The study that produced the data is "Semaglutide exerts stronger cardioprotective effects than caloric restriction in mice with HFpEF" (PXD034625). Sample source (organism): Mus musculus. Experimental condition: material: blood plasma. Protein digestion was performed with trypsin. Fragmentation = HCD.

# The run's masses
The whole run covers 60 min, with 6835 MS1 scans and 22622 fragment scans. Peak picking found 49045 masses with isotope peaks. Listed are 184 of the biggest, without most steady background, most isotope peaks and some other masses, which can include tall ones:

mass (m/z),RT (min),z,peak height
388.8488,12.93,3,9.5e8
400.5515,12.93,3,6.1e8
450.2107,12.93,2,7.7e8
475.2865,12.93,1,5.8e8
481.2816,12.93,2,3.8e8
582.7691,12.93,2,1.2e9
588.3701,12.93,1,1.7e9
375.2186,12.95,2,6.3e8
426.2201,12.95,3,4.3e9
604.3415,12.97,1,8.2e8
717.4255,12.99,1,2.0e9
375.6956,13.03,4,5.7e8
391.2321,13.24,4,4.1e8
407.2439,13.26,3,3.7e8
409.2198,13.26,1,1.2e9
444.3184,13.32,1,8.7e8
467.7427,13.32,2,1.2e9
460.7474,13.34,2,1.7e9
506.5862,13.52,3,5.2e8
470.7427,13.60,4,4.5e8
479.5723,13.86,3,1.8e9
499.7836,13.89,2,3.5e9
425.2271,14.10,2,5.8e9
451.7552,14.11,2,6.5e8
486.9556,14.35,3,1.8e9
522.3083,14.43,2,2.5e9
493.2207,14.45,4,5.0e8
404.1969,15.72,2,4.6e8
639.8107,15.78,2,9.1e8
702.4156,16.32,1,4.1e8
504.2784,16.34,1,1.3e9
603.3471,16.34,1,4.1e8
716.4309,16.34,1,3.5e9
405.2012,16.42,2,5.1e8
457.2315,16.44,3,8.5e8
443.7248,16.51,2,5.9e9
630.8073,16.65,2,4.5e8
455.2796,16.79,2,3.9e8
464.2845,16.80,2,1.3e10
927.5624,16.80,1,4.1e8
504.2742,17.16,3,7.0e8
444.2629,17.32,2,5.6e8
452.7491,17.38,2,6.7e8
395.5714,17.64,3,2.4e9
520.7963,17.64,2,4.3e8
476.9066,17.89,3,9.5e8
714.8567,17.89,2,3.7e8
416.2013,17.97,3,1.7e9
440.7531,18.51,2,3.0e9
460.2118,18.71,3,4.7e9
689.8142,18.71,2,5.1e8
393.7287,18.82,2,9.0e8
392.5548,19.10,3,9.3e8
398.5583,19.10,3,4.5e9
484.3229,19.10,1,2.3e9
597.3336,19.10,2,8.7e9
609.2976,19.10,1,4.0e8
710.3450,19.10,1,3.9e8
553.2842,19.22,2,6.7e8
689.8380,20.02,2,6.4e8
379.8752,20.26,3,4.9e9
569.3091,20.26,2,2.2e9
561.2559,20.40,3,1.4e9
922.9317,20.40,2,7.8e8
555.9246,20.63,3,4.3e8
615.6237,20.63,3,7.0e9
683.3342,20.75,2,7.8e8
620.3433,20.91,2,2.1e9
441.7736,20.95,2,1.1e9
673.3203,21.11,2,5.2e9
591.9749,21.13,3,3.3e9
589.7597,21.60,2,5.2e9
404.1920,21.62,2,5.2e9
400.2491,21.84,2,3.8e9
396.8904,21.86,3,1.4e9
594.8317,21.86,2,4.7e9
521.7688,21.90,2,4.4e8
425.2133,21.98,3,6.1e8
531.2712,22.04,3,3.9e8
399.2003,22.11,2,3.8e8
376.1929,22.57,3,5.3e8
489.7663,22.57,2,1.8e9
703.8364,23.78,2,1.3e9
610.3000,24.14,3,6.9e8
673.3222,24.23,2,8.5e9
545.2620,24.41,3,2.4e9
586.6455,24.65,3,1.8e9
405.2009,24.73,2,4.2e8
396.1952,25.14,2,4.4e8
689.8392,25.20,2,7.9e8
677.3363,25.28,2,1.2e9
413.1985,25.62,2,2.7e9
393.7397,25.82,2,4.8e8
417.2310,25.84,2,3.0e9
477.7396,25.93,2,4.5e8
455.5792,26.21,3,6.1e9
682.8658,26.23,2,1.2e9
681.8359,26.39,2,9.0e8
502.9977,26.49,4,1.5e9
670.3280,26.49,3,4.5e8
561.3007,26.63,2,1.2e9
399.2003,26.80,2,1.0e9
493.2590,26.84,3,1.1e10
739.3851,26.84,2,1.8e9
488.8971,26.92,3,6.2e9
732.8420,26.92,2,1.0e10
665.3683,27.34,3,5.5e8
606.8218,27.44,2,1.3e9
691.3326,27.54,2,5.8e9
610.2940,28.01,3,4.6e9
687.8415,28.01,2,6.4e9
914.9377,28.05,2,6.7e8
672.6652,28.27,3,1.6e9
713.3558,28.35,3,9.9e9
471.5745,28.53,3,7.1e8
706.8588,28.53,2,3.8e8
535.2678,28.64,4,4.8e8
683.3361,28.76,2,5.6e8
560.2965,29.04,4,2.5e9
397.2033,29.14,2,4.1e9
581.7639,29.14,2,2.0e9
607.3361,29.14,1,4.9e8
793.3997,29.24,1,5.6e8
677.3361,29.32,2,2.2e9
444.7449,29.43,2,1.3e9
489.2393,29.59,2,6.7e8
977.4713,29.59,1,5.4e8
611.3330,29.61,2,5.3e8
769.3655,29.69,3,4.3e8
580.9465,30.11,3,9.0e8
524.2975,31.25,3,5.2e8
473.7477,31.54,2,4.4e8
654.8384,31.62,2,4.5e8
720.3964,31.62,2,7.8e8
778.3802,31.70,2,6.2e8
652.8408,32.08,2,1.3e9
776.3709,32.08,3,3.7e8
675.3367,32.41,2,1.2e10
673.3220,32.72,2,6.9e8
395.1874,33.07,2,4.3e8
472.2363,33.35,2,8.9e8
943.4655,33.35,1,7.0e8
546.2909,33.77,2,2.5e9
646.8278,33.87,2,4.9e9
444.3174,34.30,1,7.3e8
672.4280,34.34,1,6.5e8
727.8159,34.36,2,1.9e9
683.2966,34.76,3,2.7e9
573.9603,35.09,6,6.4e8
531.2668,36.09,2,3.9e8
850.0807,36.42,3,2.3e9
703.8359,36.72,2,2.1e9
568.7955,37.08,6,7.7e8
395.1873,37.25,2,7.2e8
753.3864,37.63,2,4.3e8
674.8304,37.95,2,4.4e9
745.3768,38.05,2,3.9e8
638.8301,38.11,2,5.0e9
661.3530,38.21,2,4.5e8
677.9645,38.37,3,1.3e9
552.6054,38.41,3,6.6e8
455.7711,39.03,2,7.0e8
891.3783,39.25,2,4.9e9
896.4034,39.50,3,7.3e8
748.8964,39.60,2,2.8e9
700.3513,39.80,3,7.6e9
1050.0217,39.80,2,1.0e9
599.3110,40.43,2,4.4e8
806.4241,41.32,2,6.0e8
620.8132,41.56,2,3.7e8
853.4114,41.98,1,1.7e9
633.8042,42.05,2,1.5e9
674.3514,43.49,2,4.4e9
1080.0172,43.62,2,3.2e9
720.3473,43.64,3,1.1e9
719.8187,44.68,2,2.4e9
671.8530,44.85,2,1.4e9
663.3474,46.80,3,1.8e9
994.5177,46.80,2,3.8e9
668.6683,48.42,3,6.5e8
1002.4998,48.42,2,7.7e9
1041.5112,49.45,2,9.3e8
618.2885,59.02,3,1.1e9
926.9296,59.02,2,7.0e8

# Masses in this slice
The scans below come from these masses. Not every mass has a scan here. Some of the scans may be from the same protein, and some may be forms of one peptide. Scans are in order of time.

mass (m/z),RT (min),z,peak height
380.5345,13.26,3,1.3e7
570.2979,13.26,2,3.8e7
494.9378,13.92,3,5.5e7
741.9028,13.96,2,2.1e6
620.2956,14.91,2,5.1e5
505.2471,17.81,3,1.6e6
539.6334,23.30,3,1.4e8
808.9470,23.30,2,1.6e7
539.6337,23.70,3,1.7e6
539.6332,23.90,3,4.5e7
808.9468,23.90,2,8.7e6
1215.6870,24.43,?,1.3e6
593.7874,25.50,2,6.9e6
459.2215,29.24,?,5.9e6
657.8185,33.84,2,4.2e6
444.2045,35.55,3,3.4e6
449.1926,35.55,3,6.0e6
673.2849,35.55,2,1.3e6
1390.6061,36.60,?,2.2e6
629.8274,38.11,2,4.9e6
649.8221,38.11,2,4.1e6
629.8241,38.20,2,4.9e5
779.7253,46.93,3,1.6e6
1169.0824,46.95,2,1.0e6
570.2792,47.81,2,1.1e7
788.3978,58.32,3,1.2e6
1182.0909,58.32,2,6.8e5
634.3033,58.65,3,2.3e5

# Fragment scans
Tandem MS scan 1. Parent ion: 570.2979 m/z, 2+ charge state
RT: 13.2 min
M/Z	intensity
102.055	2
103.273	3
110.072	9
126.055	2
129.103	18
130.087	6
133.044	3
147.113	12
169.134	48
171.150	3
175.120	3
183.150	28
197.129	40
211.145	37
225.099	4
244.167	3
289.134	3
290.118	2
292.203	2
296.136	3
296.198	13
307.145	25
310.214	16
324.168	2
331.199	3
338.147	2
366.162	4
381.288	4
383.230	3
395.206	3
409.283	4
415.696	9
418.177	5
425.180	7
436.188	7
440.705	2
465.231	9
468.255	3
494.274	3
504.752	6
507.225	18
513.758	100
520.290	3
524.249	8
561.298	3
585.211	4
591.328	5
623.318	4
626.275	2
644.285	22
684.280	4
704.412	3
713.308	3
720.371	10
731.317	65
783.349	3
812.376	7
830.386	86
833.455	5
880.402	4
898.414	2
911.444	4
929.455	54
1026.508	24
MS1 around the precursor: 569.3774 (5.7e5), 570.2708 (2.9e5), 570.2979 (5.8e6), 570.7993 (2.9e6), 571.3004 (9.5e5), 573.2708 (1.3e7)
Sequences that fit:
  LPVVSHAEC[Carbamidomethyl]K	99%
Source protein: Isoform 2 of Mannan-binding lectin serine protease 1 (Masp1, P98064-2) (or a close relative)
Fragment ions: 513.758 = y9++; 830.386 = y7; 731.317 = y6; 929.455 = y8; 169.134 = int(PV-CO); 197.129 = int(PV); 211.145 = b2; 183.150 = a2; 307.145 = y2; 1026.508 = y9; 644.285 = y5; 507.225 = y4; 129.103 = y1-H2O; 310.214 = b3; 296.198 = int(PVV); 147.113 = y1; 415.696 = y7++; 110.072 = immonium H; 465.231 = y8++; 436.188 = y3; 812.376 = y7-H2O; 425.180 = int(SHAE); 130.087 = y1-NH3; 504.752 = y9-H2O++; 833.455 = b8; 418.177 = y3-H2O; 591.328 = int(PVVSHA); 381.288 = a4; 225.099 = int(SH); 409.283 = b4; 366.162 = y6++; 911.444 = y8-H2O; 713.308 = y6-H2O; 296.136 = int(SHA); 395.206 = int(VSHA); 383.230 = int(PVVS); 520.290 = int(PVVSH); 133.044 = immonium C(cam); 289.134 = y2-H2O; 561.298 = p-H2O++; 704.412 = b7; 626.275 = y5-H2O; 290.118 = y2-NH3; 324.168 = int(VSH); 338.147 = int(HAE); 292.203 = b3-H2O; 102.055 = immonium E

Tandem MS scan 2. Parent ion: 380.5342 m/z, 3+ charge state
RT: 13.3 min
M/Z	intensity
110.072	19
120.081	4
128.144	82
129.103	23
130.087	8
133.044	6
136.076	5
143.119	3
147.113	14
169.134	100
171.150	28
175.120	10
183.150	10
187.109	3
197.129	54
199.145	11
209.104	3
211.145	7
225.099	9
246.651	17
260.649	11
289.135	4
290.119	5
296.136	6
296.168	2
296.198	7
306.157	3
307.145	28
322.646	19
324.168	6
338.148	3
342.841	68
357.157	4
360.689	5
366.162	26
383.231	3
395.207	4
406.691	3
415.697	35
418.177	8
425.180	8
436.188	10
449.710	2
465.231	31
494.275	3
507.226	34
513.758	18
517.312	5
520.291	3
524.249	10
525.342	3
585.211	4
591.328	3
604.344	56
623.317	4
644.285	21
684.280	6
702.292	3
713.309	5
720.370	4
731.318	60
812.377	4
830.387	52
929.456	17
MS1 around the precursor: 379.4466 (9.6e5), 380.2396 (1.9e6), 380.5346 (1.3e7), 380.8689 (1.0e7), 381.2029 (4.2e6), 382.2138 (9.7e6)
The same neutral mass as scan 1, at another charge and at about the same time. Recurring here: that scan's y5, y6, y6++, y7, y7++, y8, y8++ and y9++.
Sequences that fit:
  LPVVSHAEC[Carbamidomethyl]K	99%
Source protein: Isoform 2 of Mannan-binding lectin serine protease 1 (Masp1, P98064-2) (or a close relative)
Fragment ions: 169.134 = int(PV-CO); 342.841 = y9+++; 731.318 = y6; 197.129 = int(PV); 830.387 = y7; 415.697 = y7++; 507.226 = y4; 465.231 = y8++; 307.145 = y2; 171.150 = int(VV-CO); 366.162 = y6++; 129.103 = y1-H2O; 644.285 = y5; 322.646 = y5++; 110.072 = immonium H; 513.758 = y9++; 929.456 = y8; 147.113 = y1; 199.145 = int(VV); 436.188 = y3; 183.150 = a2; 225.099 = int(SH); 418.177 = y3-H2O; 130.087 = y1-NH3; 425.180 = int(SHAE); 296.198 = int(PVV); 211.145 = b2; 296.136 = int(SHA); 133.044 = immonium C(cam); 324.168 = int(VSH); 290.119 = y2-NH3; 713.309 = y6-H2O; 395.207 = int(VSHA); 357.157 = y6-H2O++; 289.135 = y2-H2O; 812.377 = y7-H2O; 306.157 = int(VSH-H2O); 406.691 = y7-H2O++; 338.148 = int(HAE); 187.109 = int(VS); 209.104 = int(HA); 591.328 = int(PVVSHA); 383.231 = int(PVVS); 520.291 = int(PVVSH)

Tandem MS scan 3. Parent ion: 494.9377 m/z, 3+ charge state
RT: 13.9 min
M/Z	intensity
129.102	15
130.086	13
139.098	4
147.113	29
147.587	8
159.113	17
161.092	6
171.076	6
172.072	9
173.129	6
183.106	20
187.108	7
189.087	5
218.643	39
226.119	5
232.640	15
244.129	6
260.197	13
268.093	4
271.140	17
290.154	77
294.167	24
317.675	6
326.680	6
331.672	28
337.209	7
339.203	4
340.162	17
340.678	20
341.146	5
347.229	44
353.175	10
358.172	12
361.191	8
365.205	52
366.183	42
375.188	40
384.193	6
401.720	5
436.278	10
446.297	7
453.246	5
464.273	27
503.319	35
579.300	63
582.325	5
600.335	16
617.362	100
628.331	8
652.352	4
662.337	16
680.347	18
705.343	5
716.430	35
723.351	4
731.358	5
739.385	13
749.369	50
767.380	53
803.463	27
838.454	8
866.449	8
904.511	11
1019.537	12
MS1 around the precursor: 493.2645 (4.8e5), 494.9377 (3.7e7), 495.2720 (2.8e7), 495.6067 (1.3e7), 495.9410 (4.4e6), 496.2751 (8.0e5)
Sequences that fit:
  RHAVDTSVNGVSIK	99%
Source protein: Inter-alpha-trypsin inhibitor heavy chain H1 (Itih1, Q61702)
Fragment ions: 617.362 = y6; 290.154 = b5++; 579.300 = b5; 767.380 = b7; 365.205 = b3; 749.369 = b7-H2O; 347.229 = y3; 375.188 = b7-H2O++; 716.430 = y7; 503.319 = y5; 147.113 = y1; 331.672 = b6-H2O++; 803.463 = y8; 464.273 = b4; 294.167 = b2; 340.678 = b6++; 183.106 = b3++; 680.347 = b6; 159.113 = int(SV-CO); 271.140 = int(VNG); 662.337 = b6-H2O; 600.335 = y6-NH3; 129.102 = y1-H2O; 232.640 = b4++; 130.086 = y1-NH3; 260.197 = y2; 739.385 = a7; 358.172 = int(SVNG); 1019.537 = y10; 904.511 = y9; 436.278 = a4; 172.072 = int(NG); 866.449 = b8; 838.454 = a8; 147.587 = b2++; 187.108 = int(SV); 337.209 = a3; 446.297 = y4; 384.193 = b7++; 161.092 = int(TS-CO); 244.129 = int(GVS); 171.076 = int(TS-H2O); 189.087 = int(TS); 226.119 = int(GVS-H2O); 652.352 = a6

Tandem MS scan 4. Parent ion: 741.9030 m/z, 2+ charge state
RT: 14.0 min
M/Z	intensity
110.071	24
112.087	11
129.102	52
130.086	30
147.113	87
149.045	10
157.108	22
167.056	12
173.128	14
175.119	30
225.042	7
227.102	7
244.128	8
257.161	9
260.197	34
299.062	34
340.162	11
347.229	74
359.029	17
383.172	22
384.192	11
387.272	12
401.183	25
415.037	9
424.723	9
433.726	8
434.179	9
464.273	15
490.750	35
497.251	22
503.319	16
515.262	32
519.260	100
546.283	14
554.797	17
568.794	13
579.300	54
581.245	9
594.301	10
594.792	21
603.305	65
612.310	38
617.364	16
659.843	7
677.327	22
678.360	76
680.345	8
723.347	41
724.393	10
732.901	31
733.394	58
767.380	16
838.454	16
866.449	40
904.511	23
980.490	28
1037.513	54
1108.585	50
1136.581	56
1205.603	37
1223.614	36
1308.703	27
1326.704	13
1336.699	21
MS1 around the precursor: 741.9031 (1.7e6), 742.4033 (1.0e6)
Same neutral mass as scan 3, at another charge and at about the same time. Shared peaks include that scan's b7++, b8, y1, y2, y3, y5, y6 and y9.
Sequences that fit:
  RHAVDTSVNGVSIK	99%
Source protein: Inter-alpha-trypsin inhibitor heavy chain H1 (Itih1, Q61702)
Fragment ions: 519.260 = b10++; 147.113 = y1; 347.229 = y3; 603.305 = b12-H2O++; 733.394 = p-NH3++; 1136.581 = b11; 1037.513 = b10; 579.300 = b5; 129.102 = y1-H2O; 1108.585 = a11; 866.449 = b8; 612.310 = b12++; 1205.603 = b12-H2O; 1223.614 = b12; 490.750 = b9++; 260.197 = y2; 732.901 = p-H2O++; 130.086 = y1-NH3; 980.490 = b9; 1308.703 = y13-H2O; 110.071 = immonium H; 904.511 = y9; 1336.699 = b13; 838.454 = a8; 617.364 = y6; 767.380 = b7; 503.319 = y5; 464.273 = b4; 568.794 = b11++; 1326.704 = y13; 384.192 = b7++; 112.087 = immonium R-NH3; 424.723 = b8-H2O++; 680.345 = b6; 433.726 = b8++; 244.128 = int(GVS); 659.843 = b13-H2O++

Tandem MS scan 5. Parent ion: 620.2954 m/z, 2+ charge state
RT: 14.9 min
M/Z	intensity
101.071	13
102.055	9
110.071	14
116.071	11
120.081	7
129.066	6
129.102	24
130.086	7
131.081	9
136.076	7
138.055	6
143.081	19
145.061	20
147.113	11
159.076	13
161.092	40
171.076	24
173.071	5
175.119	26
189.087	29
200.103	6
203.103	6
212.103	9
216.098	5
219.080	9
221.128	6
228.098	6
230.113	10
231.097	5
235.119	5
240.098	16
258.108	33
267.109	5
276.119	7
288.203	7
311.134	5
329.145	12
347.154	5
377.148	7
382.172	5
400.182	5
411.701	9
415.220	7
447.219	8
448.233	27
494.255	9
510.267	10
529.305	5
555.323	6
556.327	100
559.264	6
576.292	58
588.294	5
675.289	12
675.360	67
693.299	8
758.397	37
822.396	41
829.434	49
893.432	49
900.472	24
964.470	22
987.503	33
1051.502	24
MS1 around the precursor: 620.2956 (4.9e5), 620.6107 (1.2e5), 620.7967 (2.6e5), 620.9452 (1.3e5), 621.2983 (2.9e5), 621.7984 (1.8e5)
Sequences that fit:
  TSSAAM[Oxidation]VQC[Carbamidomethyl]LR	99%
Source protein: Carboxylesterase 1C (Ces1c, P23953)
Fragment ions: 675.360 = y5; 576.292 = y4; 829.434 = y7-CH4SO; 893.432 = y7; 822.396 = y6; 161.092 = a2; 758.397 = y6-CH4SO; 987.503 = y9-CH4SO; 258.108 = b3-H2O; 189.087 = b2; 448.233 = y3; 175.119 = y1; 900.472 = y8-CH4SO; 1051.502 = y9; 171.076 = b2-H2O; 964.470 = y8; 143.081 = int(AA); 159.076 = int(SA); 101.071 = immonium Q; 329.145 = b4-H2O; 230.113 = int(SAA); 219.080 = int(AM[Oxidation]); 212.103 = int(SAA-H2O); 411.701 = y6++; 131.081 = int(SA-CO); 447.219 = y7++; 276.119 = b3; 377.148 = int(SAAM[Oxidation]); 288.203 = y2; 415.220 = y7-CH4SO++; 559.264 = y4-NH3; 400.182 = b5-H2O; 347.154 = b4; 588.294 = p-CH4SO++

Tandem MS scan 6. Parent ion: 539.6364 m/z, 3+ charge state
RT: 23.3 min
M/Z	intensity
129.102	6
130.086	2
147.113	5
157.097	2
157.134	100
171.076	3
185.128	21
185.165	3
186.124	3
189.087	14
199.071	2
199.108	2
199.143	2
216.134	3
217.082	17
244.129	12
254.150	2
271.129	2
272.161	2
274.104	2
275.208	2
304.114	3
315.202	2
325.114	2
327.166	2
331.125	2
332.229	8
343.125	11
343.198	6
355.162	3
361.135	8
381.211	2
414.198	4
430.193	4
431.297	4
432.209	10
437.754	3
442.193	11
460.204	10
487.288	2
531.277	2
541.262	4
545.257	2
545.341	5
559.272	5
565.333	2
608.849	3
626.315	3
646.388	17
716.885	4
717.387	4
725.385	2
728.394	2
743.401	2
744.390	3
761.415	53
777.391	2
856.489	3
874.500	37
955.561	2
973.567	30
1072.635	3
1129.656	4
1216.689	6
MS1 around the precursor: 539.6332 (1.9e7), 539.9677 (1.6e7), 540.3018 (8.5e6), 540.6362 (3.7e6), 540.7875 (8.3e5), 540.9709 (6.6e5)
Sequences that fit:
  AISESGVVIN[Deamidated]TNVGKK	90%
Source protein: Carboxylesterase 1C (Ces1c, P23953)
Fragment ions: 157.134 = a2; 761.415 = y7; 874.500 = y8; 973.567 = y9; 185.128 = b2; 217.082 = int(SE); 646.388 = y6; 189.087 = int(SE-CO); 244.129 = int(SGV); 332.229 = y3; 361.135 = int(SESG); 129.102 = y1-H2O; 1216.689 = y12; 343.198 = int(SGVV); 147.113 = y1; 545.341 = y5; 717.387 = y14++ M+1; 1129.656 = y11; 430.193 = int(N[Deamidated]TNV); 716.885 = y14++; 431.297 = y4; 304.114 = int(SES); 186.124 = int(GK); 626.315 = b7-H2O; 437.754 = y8++; 1072.635 = y10; 608.849 = y12++; 744.390 = y7-NH3; 331.125 = int(N[Deamidated]TN); 199.071 = int(SE-H2O); 272.161 = b3; 487.288 = y9++; 725.385 = b8-H2O; 315.202 = y3-NH3; 565.333 = y11++; 955.561 = y9-H2O; 130.086 = y1-NH3; 274.104 = int(ESG); 381.211 = y7++; 199.143 = int(VV); 157.097 = int(GV); 275.208 = y2; 254.150 = b3-H2O; 545.257 = b6

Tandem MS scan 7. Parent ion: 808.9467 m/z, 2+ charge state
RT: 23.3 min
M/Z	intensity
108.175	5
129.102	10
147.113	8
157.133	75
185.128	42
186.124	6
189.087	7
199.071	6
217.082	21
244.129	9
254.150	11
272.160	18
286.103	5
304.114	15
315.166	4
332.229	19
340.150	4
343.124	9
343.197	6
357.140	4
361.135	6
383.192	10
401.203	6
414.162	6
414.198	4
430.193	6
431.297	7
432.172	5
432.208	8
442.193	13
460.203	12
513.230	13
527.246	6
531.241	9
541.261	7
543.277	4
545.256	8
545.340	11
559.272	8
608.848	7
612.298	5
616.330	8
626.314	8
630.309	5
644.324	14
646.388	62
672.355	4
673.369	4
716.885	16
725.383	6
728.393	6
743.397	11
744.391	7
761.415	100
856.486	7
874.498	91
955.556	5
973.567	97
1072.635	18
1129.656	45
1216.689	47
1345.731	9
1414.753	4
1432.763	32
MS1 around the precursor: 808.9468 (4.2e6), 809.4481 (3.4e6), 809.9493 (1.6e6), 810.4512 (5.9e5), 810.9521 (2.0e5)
The same neutral mass as scan 6, at another charge and at about the same time. Recurring here: that scan's y7, y8, y9, y10, y11, y12, y12++ and y14++.
Sequences that fit:
  AISESGVVIN[Deamidated]TNVGKK	98%
Source protein: Carboxylesterase 1C (Ces1c, P23953)
Fragment ions: 761.415 = y7; 973.567 = y9; 874.498 = y8; 157.133 = a2; 646.388 = y6; 1216.689 = y12; 1129.656 = y11; 185.128 = b2; 1432.763 = y14; 217.082 = int(SE); 332.229 = y3; 1072.635 = y10; 272.160 = b3; 716.885 = y14++; 304.114 = int(SES); 644.324 = b7; 545.340 = y5; 254.150 = b3-H2O; 743.397 = b8; 129.102 = y1-H2O; 383.192 = b4-H2O; 1345.731 = y13; 244.129 = int(SGV); 626.314 = b7-H2O; 147.113 = y1; 616.330 = a7; 545.256 = b6; 608.848 = y12++; 431.297 = y4; 189.087 = int(SE-CO); 744.391 = y7-NH3; 361.135 = int(SESG); 343.197 = int(SGVV); 430.193 = int(N[Deamidated]TNV); 527.246 = b6-H2O; 186.124 = int(GK); 401.203 = b4; 199.071 = int(SE-H2O); 725.383 = b8-H2O; 286.103 = int(SES-H2O); 955.556 = y9-H2O; 315.166 = int(TNV); 673.369 = y13++; 1414.753 = y14-H2O

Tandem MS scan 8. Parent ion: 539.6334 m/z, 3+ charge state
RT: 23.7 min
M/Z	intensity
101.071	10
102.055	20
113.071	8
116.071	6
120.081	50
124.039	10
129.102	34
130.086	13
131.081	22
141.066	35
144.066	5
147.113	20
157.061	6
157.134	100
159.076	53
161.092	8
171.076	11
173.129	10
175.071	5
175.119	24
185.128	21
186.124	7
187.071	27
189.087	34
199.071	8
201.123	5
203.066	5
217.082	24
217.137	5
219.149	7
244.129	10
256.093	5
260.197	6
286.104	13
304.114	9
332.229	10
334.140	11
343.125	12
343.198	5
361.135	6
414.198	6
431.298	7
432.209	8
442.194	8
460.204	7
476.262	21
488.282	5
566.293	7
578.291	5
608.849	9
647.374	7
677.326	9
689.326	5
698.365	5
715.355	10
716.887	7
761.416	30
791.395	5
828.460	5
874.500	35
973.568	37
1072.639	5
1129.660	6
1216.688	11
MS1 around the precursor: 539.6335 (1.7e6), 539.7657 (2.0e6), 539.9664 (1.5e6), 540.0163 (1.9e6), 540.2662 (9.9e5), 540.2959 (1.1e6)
Same neutral mass as scan 7, in a different charge state and at about the same time. A modification may sit on another residue here, which would move the fragments between the two sites. The peaks in common include that scan's y7, y8, y9, y10, y11, y12, y12++ and y14++.
Sequences that fit:
  AISESGVVINTN[Deamidated]VGKK	90%
Source protein: Carboxylesterase 1C (Ces1c, P23953)
Fragment ions: 157.134 = a2; 973.568 = y9; 874.500 = y8; 129.102 = y1-H2O; 761.416 = y7; 185.128 = b2; 147.113 = y1; 102.055 = immonium E; 286.104 = int(SES-H2O); 130.086 = y1-NH3; 1216.688 = y12; 244.129 = int(SGV); 332.229 = y3; 608.849 = y12++; 304.114 = int(SES); 431.298 = y4; 716.887 = y14++; 647.374 = y6; 1129.660 = y11; 361.135 = int(SESG); 343.198 = int(SGVV); 1072.639 = y10

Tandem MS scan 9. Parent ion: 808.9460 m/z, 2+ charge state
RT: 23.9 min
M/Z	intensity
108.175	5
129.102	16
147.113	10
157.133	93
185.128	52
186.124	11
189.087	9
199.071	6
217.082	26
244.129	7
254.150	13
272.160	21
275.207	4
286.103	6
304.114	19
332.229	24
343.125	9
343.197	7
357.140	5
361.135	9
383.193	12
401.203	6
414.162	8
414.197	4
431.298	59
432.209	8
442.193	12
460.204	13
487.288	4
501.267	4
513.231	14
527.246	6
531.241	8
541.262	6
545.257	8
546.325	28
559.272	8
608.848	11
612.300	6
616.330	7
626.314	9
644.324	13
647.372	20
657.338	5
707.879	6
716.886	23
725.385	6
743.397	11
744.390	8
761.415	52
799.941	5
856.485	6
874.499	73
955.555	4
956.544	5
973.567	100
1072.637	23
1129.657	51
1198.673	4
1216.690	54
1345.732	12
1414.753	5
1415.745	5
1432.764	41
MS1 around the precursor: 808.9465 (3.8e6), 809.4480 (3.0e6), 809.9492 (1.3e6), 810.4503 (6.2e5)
Same neutral mass as scan 8, in a different charge state and at about the same time. Recurring here: that scan's y7, y8, y9, y10, y11, y12, y12++ and y14++.
Sequences that fit:
  AISESGVVINTN[Deamidated]VGKK	99%
Source protein: Carboxylesterase 1C (Ces1c, P23953)
Fragment ions: 973.567 = y9; 157.133 = a2; 874.499 = y8; 431.298 = y4; 1216.690 = y12; 185.128 = b2; 761.415 = y7; 1129.657 = y11; 1432.764 = y14; 546.325 = y5; 217.082 = int(SE); 332.229 = y3; 716.886 = y14++; 1072.637 = y10; 272.160 = b3; 647.372 = y6; 304.114 = int(SES); 129.102 = y1-H2O; 644.324 = b7; 254.150 = b3-H2O; 1345.732 = y13; 383.193 = b4-H2O; 608.848 = y12++; 743.397 = b8; 186.124 = int(GK); 147.113 = y1; 361.135 = int(SESG); 189.087 = int(SE-CO); 626.314 = b7-H2O; 744.390 = y7-NH3; 545.257 = b6; 244.129 = int(SGV); 616.330 = a7; 343.197 = int(SGVV); 401.203 = b4; 527.246 = b6-H2O; 856.485 = b9; 707.879 = y14-H2O++; 725.385 = b8-H2O; 286.103 = int(SES-H2O); 199.071 = int(SE-H2O); 956.544 = y9-NH3; 1415.745 = y14-NH3; 1414.753 = y14-H2O; 799.941 = p-H2O++; 487.288 = y9++; 1198.673 = y12-H2O; 275.207 = y2; 955.555 = y9-H2O

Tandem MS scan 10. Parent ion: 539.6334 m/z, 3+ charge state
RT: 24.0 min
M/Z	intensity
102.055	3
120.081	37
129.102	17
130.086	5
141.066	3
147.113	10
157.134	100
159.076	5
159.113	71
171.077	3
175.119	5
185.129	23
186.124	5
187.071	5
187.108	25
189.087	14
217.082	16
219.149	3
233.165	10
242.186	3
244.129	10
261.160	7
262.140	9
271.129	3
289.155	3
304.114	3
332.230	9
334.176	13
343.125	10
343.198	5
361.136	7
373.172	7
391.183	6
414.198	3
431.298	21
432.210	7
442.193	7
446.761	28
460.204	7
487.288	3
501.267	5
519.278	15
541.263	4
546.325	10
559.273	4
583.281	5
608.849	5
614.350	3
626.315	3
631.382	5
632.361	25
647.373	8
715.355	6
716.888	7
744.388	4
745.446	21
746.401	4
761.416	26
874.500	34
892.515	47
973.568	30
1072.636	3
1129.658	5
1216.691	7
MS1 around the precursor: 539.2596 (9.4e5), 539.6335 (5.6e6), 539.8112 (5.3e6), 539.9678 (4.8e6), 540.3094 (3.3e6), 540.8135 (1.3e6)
The same precursor as scan 8 and at about the same time. The peaks in common include scan 8's y7, y8, y9, y10, y11, y12, y12++ and y14++.
Sequences that fit:
  AISESGVVINTN[Deamidated]VGKK	99%
Source protein: Carboxylesterase 1C (Ces1c, P23953)
Fragment ions: 157.134 = a2; 874.500 = y8; 973.568 = y9; 761.416 = y7; 185.129 = b2; 431.298 = y4; 129.102 = y1-H2O; 147.113 = y1; 244.129 = int(SGV); 546.325 = y5; 332.230 = y3; 647.373 = y6; 373.172 = int(ESGV); 361.136 = int(SESG); 716.888 = y14++; 1216.691 = y12; 343.198 = int(SGVV); 608.849 = y12++; 130.086 = y1-NH3; 1129.658 = y11; 744.388 = y7-NH3; 487.288 = y9++; 102.055 = immonium E; 304.114 = int(SES); 1072.636 = y10; 626.315 = b7-H2O

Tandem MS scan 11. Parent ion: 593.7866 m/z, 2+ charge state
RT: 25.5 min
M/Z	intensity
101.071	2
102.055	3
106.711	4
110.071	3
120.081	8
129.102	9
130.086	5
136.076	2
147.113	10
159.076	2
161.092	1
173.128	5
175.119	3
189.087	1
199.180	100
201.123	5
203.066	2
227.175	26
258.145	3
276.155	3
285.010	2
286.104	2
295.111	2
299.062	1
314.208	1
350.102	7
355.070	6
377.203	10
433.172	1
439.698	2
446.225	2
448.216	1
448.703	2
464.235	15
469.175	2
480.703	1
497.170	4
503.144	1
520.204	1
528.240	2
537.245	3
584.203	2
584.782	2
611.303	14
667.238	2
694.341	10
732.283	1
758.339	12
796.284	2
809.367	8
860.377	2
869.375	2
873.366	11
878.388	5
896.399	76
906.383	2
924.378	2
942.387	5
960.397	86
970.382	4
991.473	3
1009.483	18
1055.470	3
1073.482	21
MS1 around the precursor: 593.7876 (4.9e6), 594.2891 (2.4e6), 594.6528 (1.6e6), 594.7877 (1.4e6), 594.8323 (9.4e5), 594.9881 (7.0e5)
Sequences that fit:
  ILSDM[Oxidation]FSTEK	99%
Source protein: Carboxylesterase 1C (Ces1c, P23953)
Fragment ions: 199.180 = a2; 960.397 = y8; 896.399 = y8-CH4SO; 227.175 = b2; 1073.482 = y9; 1009.483 = y9-CH4SO; 464.235 = y4; 611.303 = y5; 758.339 = y6; 873.366 = y7; 147.113 = y1; 694.341 = y6-CH4SO; 377.203 = y3; 129.102 = y1-H2O; 809.367 = y7-CH4SO; 120.081 = immonium F; 350.102 = int(SDM[Oxidation]); 942.387 = y8-H2O; 130.086 = y1-NH3; 201.123 = int(LS); 173.128 = int(LS-CO); 497.170 = int(SDM[Oxidation]F); 276.155 = y2; 1055.470 = y9-H2O; 258.145 = y2-H2O; 102.055 = immonium E; 537.245 = y9++; 448.703 = y8-CH4SO++; 295.111 = int(M[Oxidation]F); 528.240 = y9-H2O++; 446.225 = y4-H2O; 203.066 = int(SD); 584.782 = p-H2O++; 189.087 = int(ST); 480.703 = y8++; 314.208 = b3; 161.092 = int(ST-CO)

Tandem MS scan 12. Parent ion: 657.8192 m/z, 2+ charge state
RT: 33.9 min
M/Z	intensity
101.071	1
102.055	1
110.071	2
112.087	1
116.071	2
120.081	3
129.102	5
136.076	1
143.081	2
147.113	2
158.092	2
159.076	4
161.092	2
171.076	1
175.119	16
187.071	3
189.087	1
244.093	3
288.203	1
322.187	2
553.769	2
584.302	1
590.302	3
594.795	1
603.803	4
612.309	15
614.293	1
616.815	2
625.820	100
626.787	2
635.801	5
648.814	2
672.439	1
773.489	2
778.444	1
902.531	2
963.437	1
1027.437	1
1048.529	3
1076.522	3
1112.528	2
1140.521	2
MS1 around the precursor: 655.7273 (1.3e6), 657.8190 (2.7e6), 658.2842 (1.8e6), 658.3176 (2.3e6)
Sequences that fit:
  M[Oxidation]NEETASLLLR and a sodium ion in place of a proton (+21.982 Da), position not fixed by the fragments	40%
Source protein: Carboxylesterase 1C (Ces1c, P23953), if the peptide is right
Fragment ions: 625.820 = p-CH4SO++; 175.119 = y1; 1076.522 = b10-CH4SO; 902.531 = y8; 648.814 = p-H2O++; 773.489 = y7; 1112.528 = a10; 1140.521 = b10; 158.092 = y1-NH3; 584.302 = y10++; 1027.437 = b9; 102.055 = immonium E; 112.087 = immonium R-NH3; 963.437 = b9-CH4SO; 672.439 = y6; 288.203 = y2

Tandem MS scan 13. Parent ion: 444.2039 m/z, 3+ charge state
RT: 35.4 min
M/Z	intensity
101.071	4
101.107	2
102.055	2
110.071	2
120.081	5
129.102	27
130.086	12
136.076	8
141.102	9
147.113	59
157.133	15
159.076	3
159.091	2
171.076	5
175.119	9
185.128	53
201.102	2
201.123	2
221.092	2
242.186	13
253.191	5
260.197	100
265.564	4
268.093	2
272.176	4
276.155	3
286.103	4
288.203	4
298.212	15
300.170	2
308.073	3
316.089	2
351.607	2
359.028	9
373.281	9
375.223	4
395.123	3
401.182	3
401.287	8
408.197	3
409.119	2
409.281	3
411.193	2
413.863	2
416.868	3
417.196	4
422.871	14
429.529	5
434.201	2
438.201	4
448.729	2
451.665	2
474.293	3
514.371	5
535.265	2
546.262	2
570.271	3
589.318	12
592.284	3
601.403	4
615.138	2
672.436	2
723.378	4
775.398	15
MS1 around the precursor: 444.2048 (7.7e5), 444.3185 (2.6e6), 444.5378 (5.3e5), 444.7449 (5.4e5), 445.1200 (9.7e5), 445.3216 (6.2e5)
Sequences that fit:
  M[Oxidation]NEETASLLLR, carrying a calcium ion in place of two protons (+37.947 Da) at an undetermined site	40%
Source protein: Carboxylesterase 1C (Ces1c, P23953), if the peptide is right
Fragment ions: 422.871 = p-CH4SO+++; 175.119 = y1; 401.287 = y3; 514.371 = y4; 438.201 = p-H2O+++; 288.203 = y2; 601.403 = y5; 592.284 = y10++; 102.055 = immonium E; 672.436 = y6; 535.265 = y9++

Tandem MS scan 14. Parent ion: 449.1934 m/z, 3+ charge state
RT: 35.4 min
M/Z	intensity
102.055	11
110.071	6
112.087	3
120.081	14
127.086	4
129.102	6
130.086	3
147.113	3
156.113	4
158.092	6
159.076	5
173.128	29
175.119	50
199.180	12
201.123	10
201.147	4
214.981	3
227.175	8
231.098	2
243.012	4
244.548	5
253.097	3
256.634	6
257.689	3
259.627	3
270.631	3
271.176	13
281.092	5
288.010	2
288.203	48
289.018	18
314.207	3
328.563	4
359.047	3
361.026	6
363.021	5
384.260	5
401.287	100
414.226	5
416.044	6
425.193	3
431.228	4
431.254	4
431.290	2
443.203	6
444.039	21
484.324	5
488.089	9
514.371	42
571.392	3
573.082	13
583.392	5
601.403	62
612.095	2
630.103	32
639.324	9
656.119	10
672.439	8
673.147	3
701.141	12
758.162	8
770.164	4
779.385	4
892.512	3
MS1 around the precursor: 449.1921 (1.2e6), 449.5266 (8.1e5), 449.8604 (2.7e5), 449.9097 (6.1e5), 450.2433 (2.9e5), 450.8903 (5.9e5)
Sequences that fit:
  M[Oxidation]NEETASLLLR + an iron(III) ion in place of three protons (+52.911 Da) (site open)	90%
Source protein: Carboxylesterase 1C (Ces1c, P23953)
Fragment ions: 401.287 = y3; 601.403 = y5; 175.119 = y1; 288.203 = y2; 514.371 = y4; 173.128 = int(SL-CO); 444.039 = b3; 573.082 = b4; 271.176 = y2-NH3; 199.180 = int(LL-CO); 102.055 = immonium E; 201.123 = int(SL); 656.119 = b5-H2O; 227.175 = int(LL); 672.439 = y6; 158.092 = y1-NH3; 416.044 = a3; 384.260 = y3-NH3; 583.392 = y5-H2O; 159.076 = int(AS); 201.147 = y3++; 314.207 = int(SLL); 112.087 = immonium R-NH3; 257.689 = y4++; 231.098 = int(ET)

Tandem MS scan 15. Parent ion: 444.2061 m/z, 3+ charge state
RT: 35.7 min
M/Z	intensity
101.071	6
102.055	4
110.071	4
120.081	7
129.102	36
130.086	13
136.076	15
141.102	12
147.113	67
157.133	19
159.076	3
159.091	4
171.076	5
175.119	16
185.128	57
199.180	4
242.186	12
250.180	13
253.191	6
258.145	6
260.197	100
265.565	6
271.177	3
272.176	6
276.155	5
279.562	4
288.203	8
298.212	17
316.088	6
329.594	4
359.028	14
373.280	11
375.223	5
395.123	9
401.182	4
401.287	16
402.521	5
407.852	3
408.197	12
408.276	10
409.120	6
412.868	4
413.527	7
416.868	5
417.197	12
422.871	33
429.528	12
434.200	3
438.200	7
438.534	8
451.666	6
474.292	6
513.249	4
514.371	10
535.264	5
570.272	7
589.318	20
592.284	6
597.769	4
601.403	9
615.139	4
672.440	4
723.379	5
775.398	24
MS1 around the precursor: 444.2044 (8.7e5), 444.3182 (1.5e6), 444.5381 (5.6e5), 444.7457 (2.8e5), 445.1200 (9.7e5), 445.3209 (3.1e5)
Sequences that fit:
  M[Oxidation]NEETASLLLR, carrying a potassium ion in place of a proton (+37.956 Da) at an undetermined site	40%
Source protein: Carboxylesterase 1C (Ces1c, P23953), if the peptide is right
Fragment ions: 422.871 = p-CH4SO+++; 175.119 = y1; 401.287 = y3; 514.371 = y4; 601.403 = y5; 438.534 = p-NH3+++; 288.203 = y2; 438.200 = p-H2O+++; 592.284 = y10++; 535.264 = y9++; 672.440 = y6; 102.055 = immonium E; 271.177 = y2-NH3

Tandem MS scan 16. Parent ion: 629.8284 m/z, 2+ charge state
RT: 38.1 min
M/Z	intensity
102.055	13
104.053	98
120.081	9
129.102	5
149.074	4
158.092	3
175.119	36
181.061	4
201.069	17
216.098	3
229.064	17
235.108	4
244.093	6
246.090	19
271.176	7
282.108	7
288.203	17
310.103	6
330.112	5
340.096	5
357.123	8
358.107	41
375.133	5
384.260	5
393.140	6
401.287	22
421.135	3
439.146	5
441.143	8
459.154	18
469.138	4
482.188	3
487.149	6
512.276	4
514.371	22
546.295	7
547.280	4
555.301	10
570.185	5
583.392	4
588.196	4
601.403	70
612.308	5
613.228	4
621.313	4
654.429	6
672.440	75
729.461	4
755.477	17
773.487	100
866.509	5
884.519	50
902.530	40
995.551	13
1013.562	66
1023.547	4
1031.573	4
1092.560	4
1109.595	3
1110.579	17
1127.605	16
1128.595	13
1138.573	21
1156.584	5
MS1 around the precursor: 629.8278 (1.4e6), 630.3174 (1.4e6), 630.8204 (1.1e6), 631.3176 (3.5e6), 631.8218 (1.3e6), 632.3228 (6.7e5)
Against scan 14, the neutral mass is about 86.92 Da lighter. Shared peaks include scan 14's y1, y2, y3, y4, y5 and y6.
Sequences that fit:
  MNEE[Dehydrated]TASLLLR	75%
  MNEET[Dehydrated]ASLLLR	10%
Source protein: Carboxylesterase 1C (Ces1c, P23953)
Fragment ions, assuming the first: 773.487 = y7; 104.053 = immonium M; 672.440 = y6; 601.403 = y5; 1013.562 = y9; 884.519 = y8; 358.107 = b3-NH3; 175.119 = y1; 401.287 = y3; 514.371 = y4; 246.090 = b2; 229.064 = b2-NH3; 1110.579 = y10-NH3; 288.203 = y2; 755.477 = y7-H2O; 1127.605 = y10; 102.055 = immonium E; 995.551 = y9-H2O; 555.301 = y10-H2O++; 357.123 = b3-H2O; 271.176 = y2-NH3; 244.093 = int(NE); 654.429 = y6-H2O; 866.509 = y8-H2O; 570.185 = b5-NH3; 375.133 = b3; 384.260 = y3-NH3; 469.138 = b4-NH3; 583.392 = y5-H2O; 621.313 = p-NH3++; 158.092 = y1-NH3; 216.098 = int(NE-CO); 1109.595 = y10-H2O

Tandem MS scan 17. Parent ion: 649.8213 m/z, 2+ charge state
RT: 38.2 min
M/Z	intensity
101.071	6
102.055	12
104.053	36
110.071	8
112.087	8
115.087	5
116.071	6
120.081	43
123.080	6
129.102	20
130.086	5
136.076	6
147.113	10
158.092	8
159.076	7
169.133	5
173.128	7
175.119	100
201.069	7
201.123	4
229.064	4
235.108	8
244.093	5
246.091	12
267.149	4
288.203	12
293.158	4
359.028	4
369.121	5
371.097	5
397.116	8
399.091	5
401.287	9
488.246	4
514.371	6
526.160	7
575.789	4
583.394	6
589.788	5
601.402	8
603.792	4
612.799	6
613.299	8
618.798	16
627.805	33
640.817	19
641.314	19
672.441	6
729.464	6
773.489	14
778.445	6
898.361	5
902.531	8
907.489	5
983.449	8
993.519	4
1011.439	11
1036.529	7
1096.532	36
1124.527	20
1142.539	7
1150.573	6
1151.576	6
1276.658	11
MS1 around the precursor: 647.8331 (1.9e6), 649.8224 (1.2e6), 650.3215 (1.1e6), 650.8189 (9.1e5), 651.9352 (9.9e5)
Against scan 14, the neutral mass is about 46.93 Da lighter. Shared peaks include that scan's y1, y2, y3, y4, y5 and y6. Shifted by that mass: that scan's b3 to 397.116, b4 to 526.160.
Sequences that fit:
  MNEETASLLLR plus a sodium ion in place of a proton (+21.982 Da), site not determined	90%
Source protein: Carboxylesterase 1C (Ces1c, P23953)
Fragment ions: 175.119 = y1; 1096.532 = a10; 104.053 = immonium M; 1124.527 = b10; 641.314 = p-NH3++; 640.817 = p-H2O++; 773.489 = y7; 246.091 = b2; 288.203 = y2; 102.055 = immonium E; 1011.439 = b9; 401.287 = y3; 112.087 = immonium R-NH3; 983.449 = a9; 158.092 = y1-NH3; 601.402 = y5; 397.116 = b3; 902.531 = y8; 526.160 = b4; 1036.529 = y9-NH3; 173.128 = int(SL-CO); 159.076 = int(AS); 672.441 = y6; 1151.576 = y10-NH3 M+1; 514.371 = y4; 1150.573 = y10-NH3; 583.394 = y5-H2O; 898.361 = b8; 369.121 = a3; 201.123 = int(SL); 575.789 = y10-NH3++; 229.064 = b2-NH3

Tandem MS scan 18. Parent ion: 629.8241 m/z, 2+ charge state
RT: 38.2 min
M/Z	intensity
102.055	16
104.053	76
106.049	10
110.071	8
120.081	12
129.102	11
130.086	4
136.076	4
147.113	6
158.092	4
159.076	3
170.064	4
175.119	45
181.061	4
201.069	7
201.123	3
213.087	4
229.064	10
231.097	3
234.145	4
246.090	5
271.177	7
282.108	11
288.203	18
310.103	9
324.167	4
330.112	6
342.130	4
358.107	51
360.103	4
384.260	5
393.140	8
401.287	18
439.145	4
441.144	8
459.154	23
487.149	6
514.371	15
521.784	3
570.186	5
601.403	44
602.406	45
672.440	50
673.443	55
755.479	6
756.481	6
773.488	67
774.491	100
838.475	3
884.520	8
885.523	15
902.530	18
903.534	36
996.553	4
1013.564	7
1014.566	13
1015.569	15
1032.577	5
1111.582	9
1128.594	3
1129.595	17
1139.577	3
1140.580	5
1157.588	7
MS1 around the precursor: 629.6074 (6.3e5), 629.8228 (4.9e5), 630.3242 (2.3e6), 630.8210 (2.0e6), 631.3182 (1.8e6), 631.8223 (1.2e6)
Compared with scan 17, this peptide measures about 39.99 Da lighter. Shared peaks include that scan's y1, y2, y3, y4, y5, y6, y7 and y8.
Sequences that fit:
  MNE[Dehydrated]ETASLLLR	90%
Source protein: Carboxylesterase 1C (Ces1c, P23953)
Fragment ions: 104.053 = immonium M; 773.488 = y7; 672.440 = y6; 175.119 = y1; 601.403 = y5; 401.287 = y3; 288.203 = y2; 902.530 = y8; 102.055 = immonium E; 514.371 = y4; 229.064 = b2-NH3; 884.520 = y8-H2O; 271.177 = y2-NH3; 1013.564 = y9; 755.479 = y7-H2O; 246.090 = b2; 384.260 = y3-NH3; 570.186 = b5-NH3; 213.087 = int(ET-H2O); 158.092 = y1-NH3; 342.130 = int(E[Dehydrated]ET); 201.123 = int(SL); 231.097 = int(ET); 159.076 = int(AS)

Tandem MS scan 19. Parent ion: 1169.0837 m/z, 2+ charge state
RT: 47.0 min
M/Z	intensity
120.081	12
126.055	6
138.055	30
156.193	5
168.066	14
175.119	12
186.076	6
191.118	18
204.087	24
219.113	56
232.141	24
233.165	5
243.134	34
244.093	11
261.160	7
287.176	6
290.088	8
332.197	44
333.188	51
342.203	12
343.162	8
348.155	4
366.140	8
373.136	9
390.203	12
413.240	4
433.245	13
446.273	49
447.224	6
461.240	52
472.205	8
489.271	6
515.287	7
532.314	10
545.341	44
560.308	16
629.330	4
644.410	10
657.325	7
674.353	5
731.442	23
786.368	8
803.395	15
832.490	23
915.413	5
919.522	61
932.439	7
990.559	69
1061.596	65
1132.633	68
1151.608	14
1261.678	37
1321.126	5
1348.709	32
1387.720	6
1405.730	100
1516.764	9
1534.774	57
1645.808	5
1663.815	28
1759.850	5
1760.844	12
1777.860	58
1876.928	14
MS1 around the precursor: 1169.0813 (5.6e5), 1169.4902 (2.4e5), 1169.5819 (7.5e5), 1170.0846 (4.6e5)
Sequences that fit:
  AFLEVNEEGSEAAASTSVVITGR	99%
Source protein: Antithrombin-III (Serpinc1, P32261)
Fragment ions: 1405.730 = y15; 990.559 = y10; 1132.633 = y12; 1061.596 = y11; 919.522 = y9; 1777.860 = y18; 1534.774 = y16; 219.113 = b2; 461.240 = b4; 333.188 = y3; 446.273 = y4; 545.341 = y5; 332.197 = b3; 1261.678 = y13; 243.134 = int(LE); 1348.709 = y14; 1663.815 = y17; 232.141 = y2; 731.442 = y7; 832.490 = y8; 191.118 = a2; 560.308 = b5; 803.395 = b7; 1876.928 = y19; 433.245 = a4; 175.119 = y1; 1760.844 = y18-NH3; 342.203 = int(LEV); 120.081 = immonium F; 390.203 = int(FLE); 244.093 = int(NE); 532.314 = a5; 644.410 = y6; 1516.764 = y16-H2O; 373.136 = int(NEE); 786.368 = b7-NH3; 472.205 = int(EVNE); 343.162 = int(EVN); 657.325 = b6-NH3; 932.439 = b8; 261.160 = int(FL); 489.271 = int(FLEV); 1387.720 = y15-H2O; 1645.808 = y17-H2O; 674.353 = b6; 915.413 = b8-NH3; 1759.850 = y18-H2O; 233.165 = int(FL-CO)

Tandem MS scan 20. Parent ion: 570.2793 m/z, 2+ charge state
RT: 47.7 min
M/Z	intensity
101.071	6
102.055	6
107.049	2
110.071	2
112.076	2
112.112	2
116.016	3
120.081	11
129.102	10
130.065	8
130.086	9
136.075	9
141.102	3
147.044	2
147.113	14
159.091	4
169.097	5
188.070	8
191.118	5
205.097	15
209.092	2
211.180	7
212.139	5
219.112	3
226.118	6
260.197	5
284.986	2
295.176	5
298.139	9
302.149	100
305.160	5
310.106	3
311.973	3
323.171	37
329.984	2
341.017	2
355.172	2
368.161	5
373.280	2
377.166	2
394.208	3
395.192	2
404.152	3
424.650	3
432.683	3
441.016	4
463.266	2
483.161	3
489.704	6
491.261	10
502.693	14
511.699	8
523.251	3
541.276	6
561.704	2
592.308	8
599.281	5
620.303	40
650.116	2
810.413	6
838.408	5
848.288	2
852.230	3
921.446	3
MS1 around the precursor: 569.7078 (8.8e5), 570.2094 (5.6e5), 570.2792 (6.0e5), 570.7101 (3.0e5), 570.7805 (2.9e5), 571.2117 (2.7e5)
Sequences that fit:
  FAPPQPAEPW	50%
Source protein: Carboxylesterase 1C (Ces1c, P23953) (or a close relative), if the peptide is right
Fragment ions: 302.149 = y2; 620.303 = int(PPQPAE); 323.171 = int(PPQ); 205.097 = y1; 120.081 = immonium F; 491.261 = int(PPQPA); 298.139 = int(PAE); 102.055 = immonium E; 101.071 = immonium Q; 810.413 = a8; 541.276 = b5; 191.118 = a2; 838.408 = b8; 599.281 = y5; 159.091 = immonium W; 523.251 = int(PQPAE); 219.112 = b2; 921.446 = y8; 394.208 = int(APPQ); 395.192 = int(PAEP)

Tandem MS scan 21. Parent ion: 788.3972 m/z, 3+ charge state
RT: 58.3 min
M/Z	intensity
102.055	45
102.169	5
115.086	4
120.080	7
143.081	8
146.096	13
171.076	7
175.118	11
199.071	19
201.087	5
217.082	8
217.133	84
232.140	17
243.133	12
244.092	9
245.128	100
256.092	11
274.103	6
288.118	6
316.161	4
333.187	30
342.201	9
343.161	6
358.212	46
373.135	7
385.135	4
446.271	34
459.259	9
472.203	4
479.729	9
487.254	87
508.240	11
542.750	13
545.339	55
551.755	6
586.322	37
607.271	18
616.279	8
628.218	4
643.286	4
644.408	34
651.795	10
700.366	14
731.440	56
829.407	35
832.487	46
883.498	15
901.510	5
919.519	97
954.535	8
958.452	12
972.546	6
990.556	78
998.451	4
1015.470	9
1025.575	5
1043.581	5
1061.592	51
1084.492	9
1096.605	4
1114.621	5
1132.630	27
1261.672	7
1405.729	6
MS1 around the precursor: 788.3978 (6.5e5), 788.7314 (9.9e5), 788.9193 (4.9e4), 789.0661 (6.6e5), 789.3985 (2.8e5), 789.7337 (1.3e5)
Relative to scan 19, this peptide measures about 26.02 Da heavier. Recurring here: scan 19's y7, y8, y9, y10, y11, y12, y13 and y15. Shifted by that mass: that scan's b2 to 245.128, b3 to 358.212, b4 to 487.254, b5 to 586.322, b6 to 700.366.
Sequences that fit:
  [Delta:H(2)C(2)]-AFLEVNEEGSEAAASTSVVITGR	85%
Source protein: Antithrombin-III (Serpinc1, P32261)
Fragment ions: 245.128 = b2; 919.519 = y9; 487.254 = b4; 217.133 = a2; 990.556 = y10; 731.440 = y7; 545.339 = y5; 1061.592 = y11; 358.212 = b3; 832.487 = y8; 102.055 = immonium E; 586.322 = b5; 829.407 = b7; 644.408 = y6; 446.271 = y4; 333.187 = y3; 1132.630 = y12; 199.071 = int(SE-H2O); 232.140 = y2; 700.366 = b6; 958.452 = b8; 243.133 = int(LE); 256.092 = int(EGS-H2O); 175.118 = y1; 1015.470 = b9; 244.092 = int(NE); 342.201 = int(LEV); 459.259 = a4; 1084.492 = b10-H2O; 143.081 = int(AA); 217.082 = int(SE); 120.080 = immonium F; 373.135 = int(NEE); 1261.672 = y13; 1405.729 = y15; 972.546 = y10-H2O; 288.118 = int(SEA); 343.161 = int(EVN); 274.103 = int(EGS); 1043.581 = y11-H2O; 901.510 = y9-H2O; 201.087 = int(EA); 1114.621 = y12-H2O; 472.203 = int(EVNE); 115.086 = int(AA-CO); 316.161 = y3-NH3; 998.451 = b9-NH3

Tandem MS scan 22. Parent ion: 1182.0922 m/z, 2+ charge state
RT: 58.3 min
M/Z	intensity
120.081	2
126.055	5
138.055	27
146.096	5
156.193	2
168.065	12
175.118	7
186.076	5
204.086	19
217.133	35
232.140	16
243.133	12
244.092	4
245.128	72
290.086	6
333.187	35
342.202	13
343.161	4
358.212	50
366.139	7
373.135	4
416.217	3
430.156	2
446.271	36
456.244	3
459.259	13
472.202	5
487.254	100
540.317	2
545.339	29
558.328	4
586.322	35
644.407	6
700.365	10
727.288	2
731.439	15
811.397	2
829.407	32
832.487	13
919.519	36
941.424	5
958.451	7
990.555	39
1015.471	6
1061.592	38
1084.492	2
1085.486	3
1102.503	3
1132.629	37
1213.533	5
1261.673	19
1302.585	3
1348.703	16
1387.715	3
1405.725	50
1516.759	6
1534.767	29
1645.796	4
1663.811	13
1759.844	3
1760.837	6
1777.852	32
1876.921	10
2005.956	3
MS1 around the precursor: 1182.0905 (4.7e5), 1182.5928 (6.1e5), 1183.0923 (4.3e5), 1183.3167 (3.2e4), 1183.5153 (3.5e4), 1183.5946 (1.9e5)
Same neutral mass as scan 21, in a different charge state and at about the same time. Recurring here: that scan's y7, y8, y9, y10, y11, y12, y13 and y15.
Sequences that fit:
  [Delta:H(2)C(2)]-AFLEVNEEGSEAAASTSVVITGR	85%
Source protein: Antithrombin-III (Serpinc1, P32261)
Fragment ions: 487.254 = b4; 245.128 = b2; 358.212 = b3; 1405.725 = y15; 990.555 = y10; 1061.592 = y11; 1132.629 = y12; 919.519 = y9; 446.271 = y4; 333.187 = y3; 217.133 = a2; 586.322 = b5; 829.407 = b7; 1777.852 = y18; 545.339 = y5; 1534.767 = y16; 1261.673 = y13; 1348.703 = y14; 232.140 = y2; 731.439 = y7; 832.487 = y8; 1663.811 = y17; 342.202 = int(LEV); 459.259 = a4; 243.133 = int(LE); 700.365 = b6; 1876.921 = y19; 958.451 = b8; 175.118 = y1; 1516.759 = y16-H2O; 1015.471 = b9; 644.407 = y6; 1760.837 = y18-NH3; 1213.533 = b11-H2O; 472.202 = int(EVNE); 941.424 = b8-NH3; 343.161 = int(EVN); 373.135 = int(NEE); 1645.796 = y17-H2O; 244.092 = int(NE); 558.328 = a5; 1302.585 = b12; 456.244 = int(LEVN); 2005.956 = y20; 1759.844 = y18-H2O; 1387.715 = y15-H2O; 1102.503 = b10; 1085.486 = b10-NH3; 811.397 = b7-H2O; 1084.492 = b10-H2O; 430.156 = int(NEEG); 120.081 = immonium F

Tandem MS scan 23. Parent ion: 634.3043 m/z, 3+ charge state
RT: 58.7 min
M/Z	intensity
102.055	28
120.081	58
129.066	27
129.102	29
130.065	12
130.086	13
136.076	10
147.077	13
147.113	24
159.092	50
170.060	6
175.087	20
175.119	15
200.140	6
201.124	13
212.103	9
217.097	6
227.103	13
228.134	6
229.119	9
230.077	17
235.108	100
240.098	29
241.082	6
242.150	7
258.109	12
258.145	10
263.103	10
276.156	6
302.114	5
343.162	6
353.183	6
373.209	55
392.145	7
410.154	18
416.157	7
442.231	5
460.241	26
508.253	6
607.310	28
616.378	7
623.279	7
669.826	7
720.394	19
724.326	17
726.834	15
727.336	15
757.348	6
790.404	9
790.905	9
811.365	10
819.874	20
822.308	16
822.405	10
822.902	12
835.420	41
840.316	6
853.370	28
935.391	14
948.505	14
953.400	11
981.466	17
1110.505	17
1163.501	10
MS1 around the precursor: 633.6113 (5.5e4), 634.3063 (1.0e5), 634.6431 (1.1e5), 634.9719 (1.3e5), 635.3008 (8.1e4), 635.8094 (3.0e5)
Sequences that fit:
  EQLQDM[Oxidation]GLIDLFSPEK and a sodium ion in place of a proton (+21.982 Da), position not fixed by the fragments	90%
Source protein: Antithrombin-III (Serpinc1, P32261)
Fragment ions: 235.108 = int(FS); 120.081 = immonium F; 373.209 = y3; 835.420 = y7; 240.098 = b2-H2O; 129.102 = y1-H2O; 607.310 = y5; 102.055 = a1; 460.241 = y4; 147.113 = y1; 720.394 = y6; 822.308 = b7-H2O; 948.505 = y8; 935.391 = b8-H2O; 201.124 = int(ID-CO); 227.103 = int(PE); 130.086 = y1-NH3; 258.109 = b2; 822.902 = y14++ M+1; 953.400 = b8; 822.405 = y14++; 258.145 = y2-H2O; 1163.501 = b10-H2O; 790.905 = y14-CH4SO++ M+1; 229.119 = int(ID); 790.404 = y14-CH4SO++; 242.150 = int(QL); 276.156 = y2; 353.183 = b3-H2O; 217.097 = int(FS-H2O); 840.316 = b7; 241.082 = b2-NH3; 757.348 = y13-NH3++; 442.231 = y4-H2O

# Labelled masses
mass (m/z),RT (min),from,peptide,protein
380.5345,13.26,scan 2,LPVVSHAEC[Carbamidomethyl]K,Masp1 (or a close relative)
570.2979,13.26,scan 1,LPVVSHAEC[Carbamidomethyl]K,Masp1 (or a close relative)
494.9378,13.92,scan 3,RHAVDTSVNGVSIK,Itih1
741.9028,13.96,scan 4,RHAVDTSVNGVSIK,Itih1
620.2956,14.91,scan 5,TSSAAM[Oxidation]VQC[Carbamidomethyl]LR,Ces1c
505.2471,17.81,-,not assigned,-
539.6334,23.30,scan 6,AISESGVVIN[Deamidated]TNVGKK,Ces1c
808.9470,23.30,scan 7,AISESGVVIN[Deamidated]TNVGKK,Ces1c
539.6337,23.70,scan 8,AISESGVVINTN[Deamidated]VGKK,Ces1c
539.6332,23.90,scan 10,AISESGVVINTN[Deamidated]VGKK,Ces1c
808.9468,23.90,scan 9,AISESGVVINTN[Deamidated]VGKK,Ces1c
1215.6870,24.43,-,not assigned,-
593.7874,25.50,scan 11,ILSDM[Oxidation]FSTEK,Ces1c
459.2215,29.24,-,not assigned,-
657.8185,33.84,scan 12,"M[Oxidation]NEETASLLLR, carrying a sodium ion in place of a proton (+21.982 Da) at an undetermined site (only a guess)","Ces1c, if the peptide is right"
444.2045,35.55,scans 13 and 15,"M[Oxidation]NEETASLLLR and a calcium ion in place of two protons (+37.947 Da), position not fixed by the fragments (only a guess)","Ces1c, if the peptide is right"
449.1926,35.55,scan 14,"M[Oxidation]NEETASLLLR and an iron(III) ion in place of three protons (+52.911 Da), position not fixed by the fragments",Ces1c
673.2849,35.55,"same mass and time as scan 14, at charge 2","M[Oxidation]NEETASLLLR plus an iron(III) ion in place of three protons (+52.911 Da), site not determined",Ces1c
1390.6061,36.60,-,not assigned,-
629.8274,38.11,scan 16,MNEE[Dehydrated]TASLLLR (site uncertain),Ces1c
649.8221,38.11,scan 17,MNEETASLLLR + a sodium ion in place of a proton (+21.982 Da) (site open),Ces1c
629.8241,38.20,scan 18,MNE[Dehydrated]ETASLLLR,Ces1c
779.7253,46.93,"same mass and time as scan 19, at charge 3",AFLEVNEEGSEAAASTSVVITGR,Serpinc1
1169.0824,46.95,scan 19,AFLEVNEEGSEAAASTSVVITGR,Serpinc1
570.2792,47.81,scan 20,FAPPQPAEPW (only a guess),"Ces1c (or a close relative), if the peptide is right"
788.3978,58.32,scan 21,[Delta:H(2)C(2)]-AFLEVNEEGSEAAASTSVVITGR,Serpinc1
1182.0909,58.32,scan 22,[Delta:H(2)C(2)]-AFLEVNEEGSEAAASTSVVITGR,Serpinc1
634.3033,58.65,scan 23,EQLQDM[Oxidation]GLIDLFSPEK + a sodium ion in place of a proton (+21.982 Da) (site open),Serpinc1

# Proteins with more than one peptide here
- Scans 5, 6, 7, 8, 9, 10, 11, 14, 16, 17 and 18: 4 peptides of Carboxylesterase 1C (Ces1c, P23953). These scans cover residues 96-105, 243-258, 276-286 and 360-370 of its 554 residues. Scans 12, 13, 15 and 20 may belong here too.
- Scans 19, 21, 22 and 23: 2 peptides of Antithrombin-III (Serpinc1, P32261). These scans cover residues 366-381 and 404-426 of its 465 residues.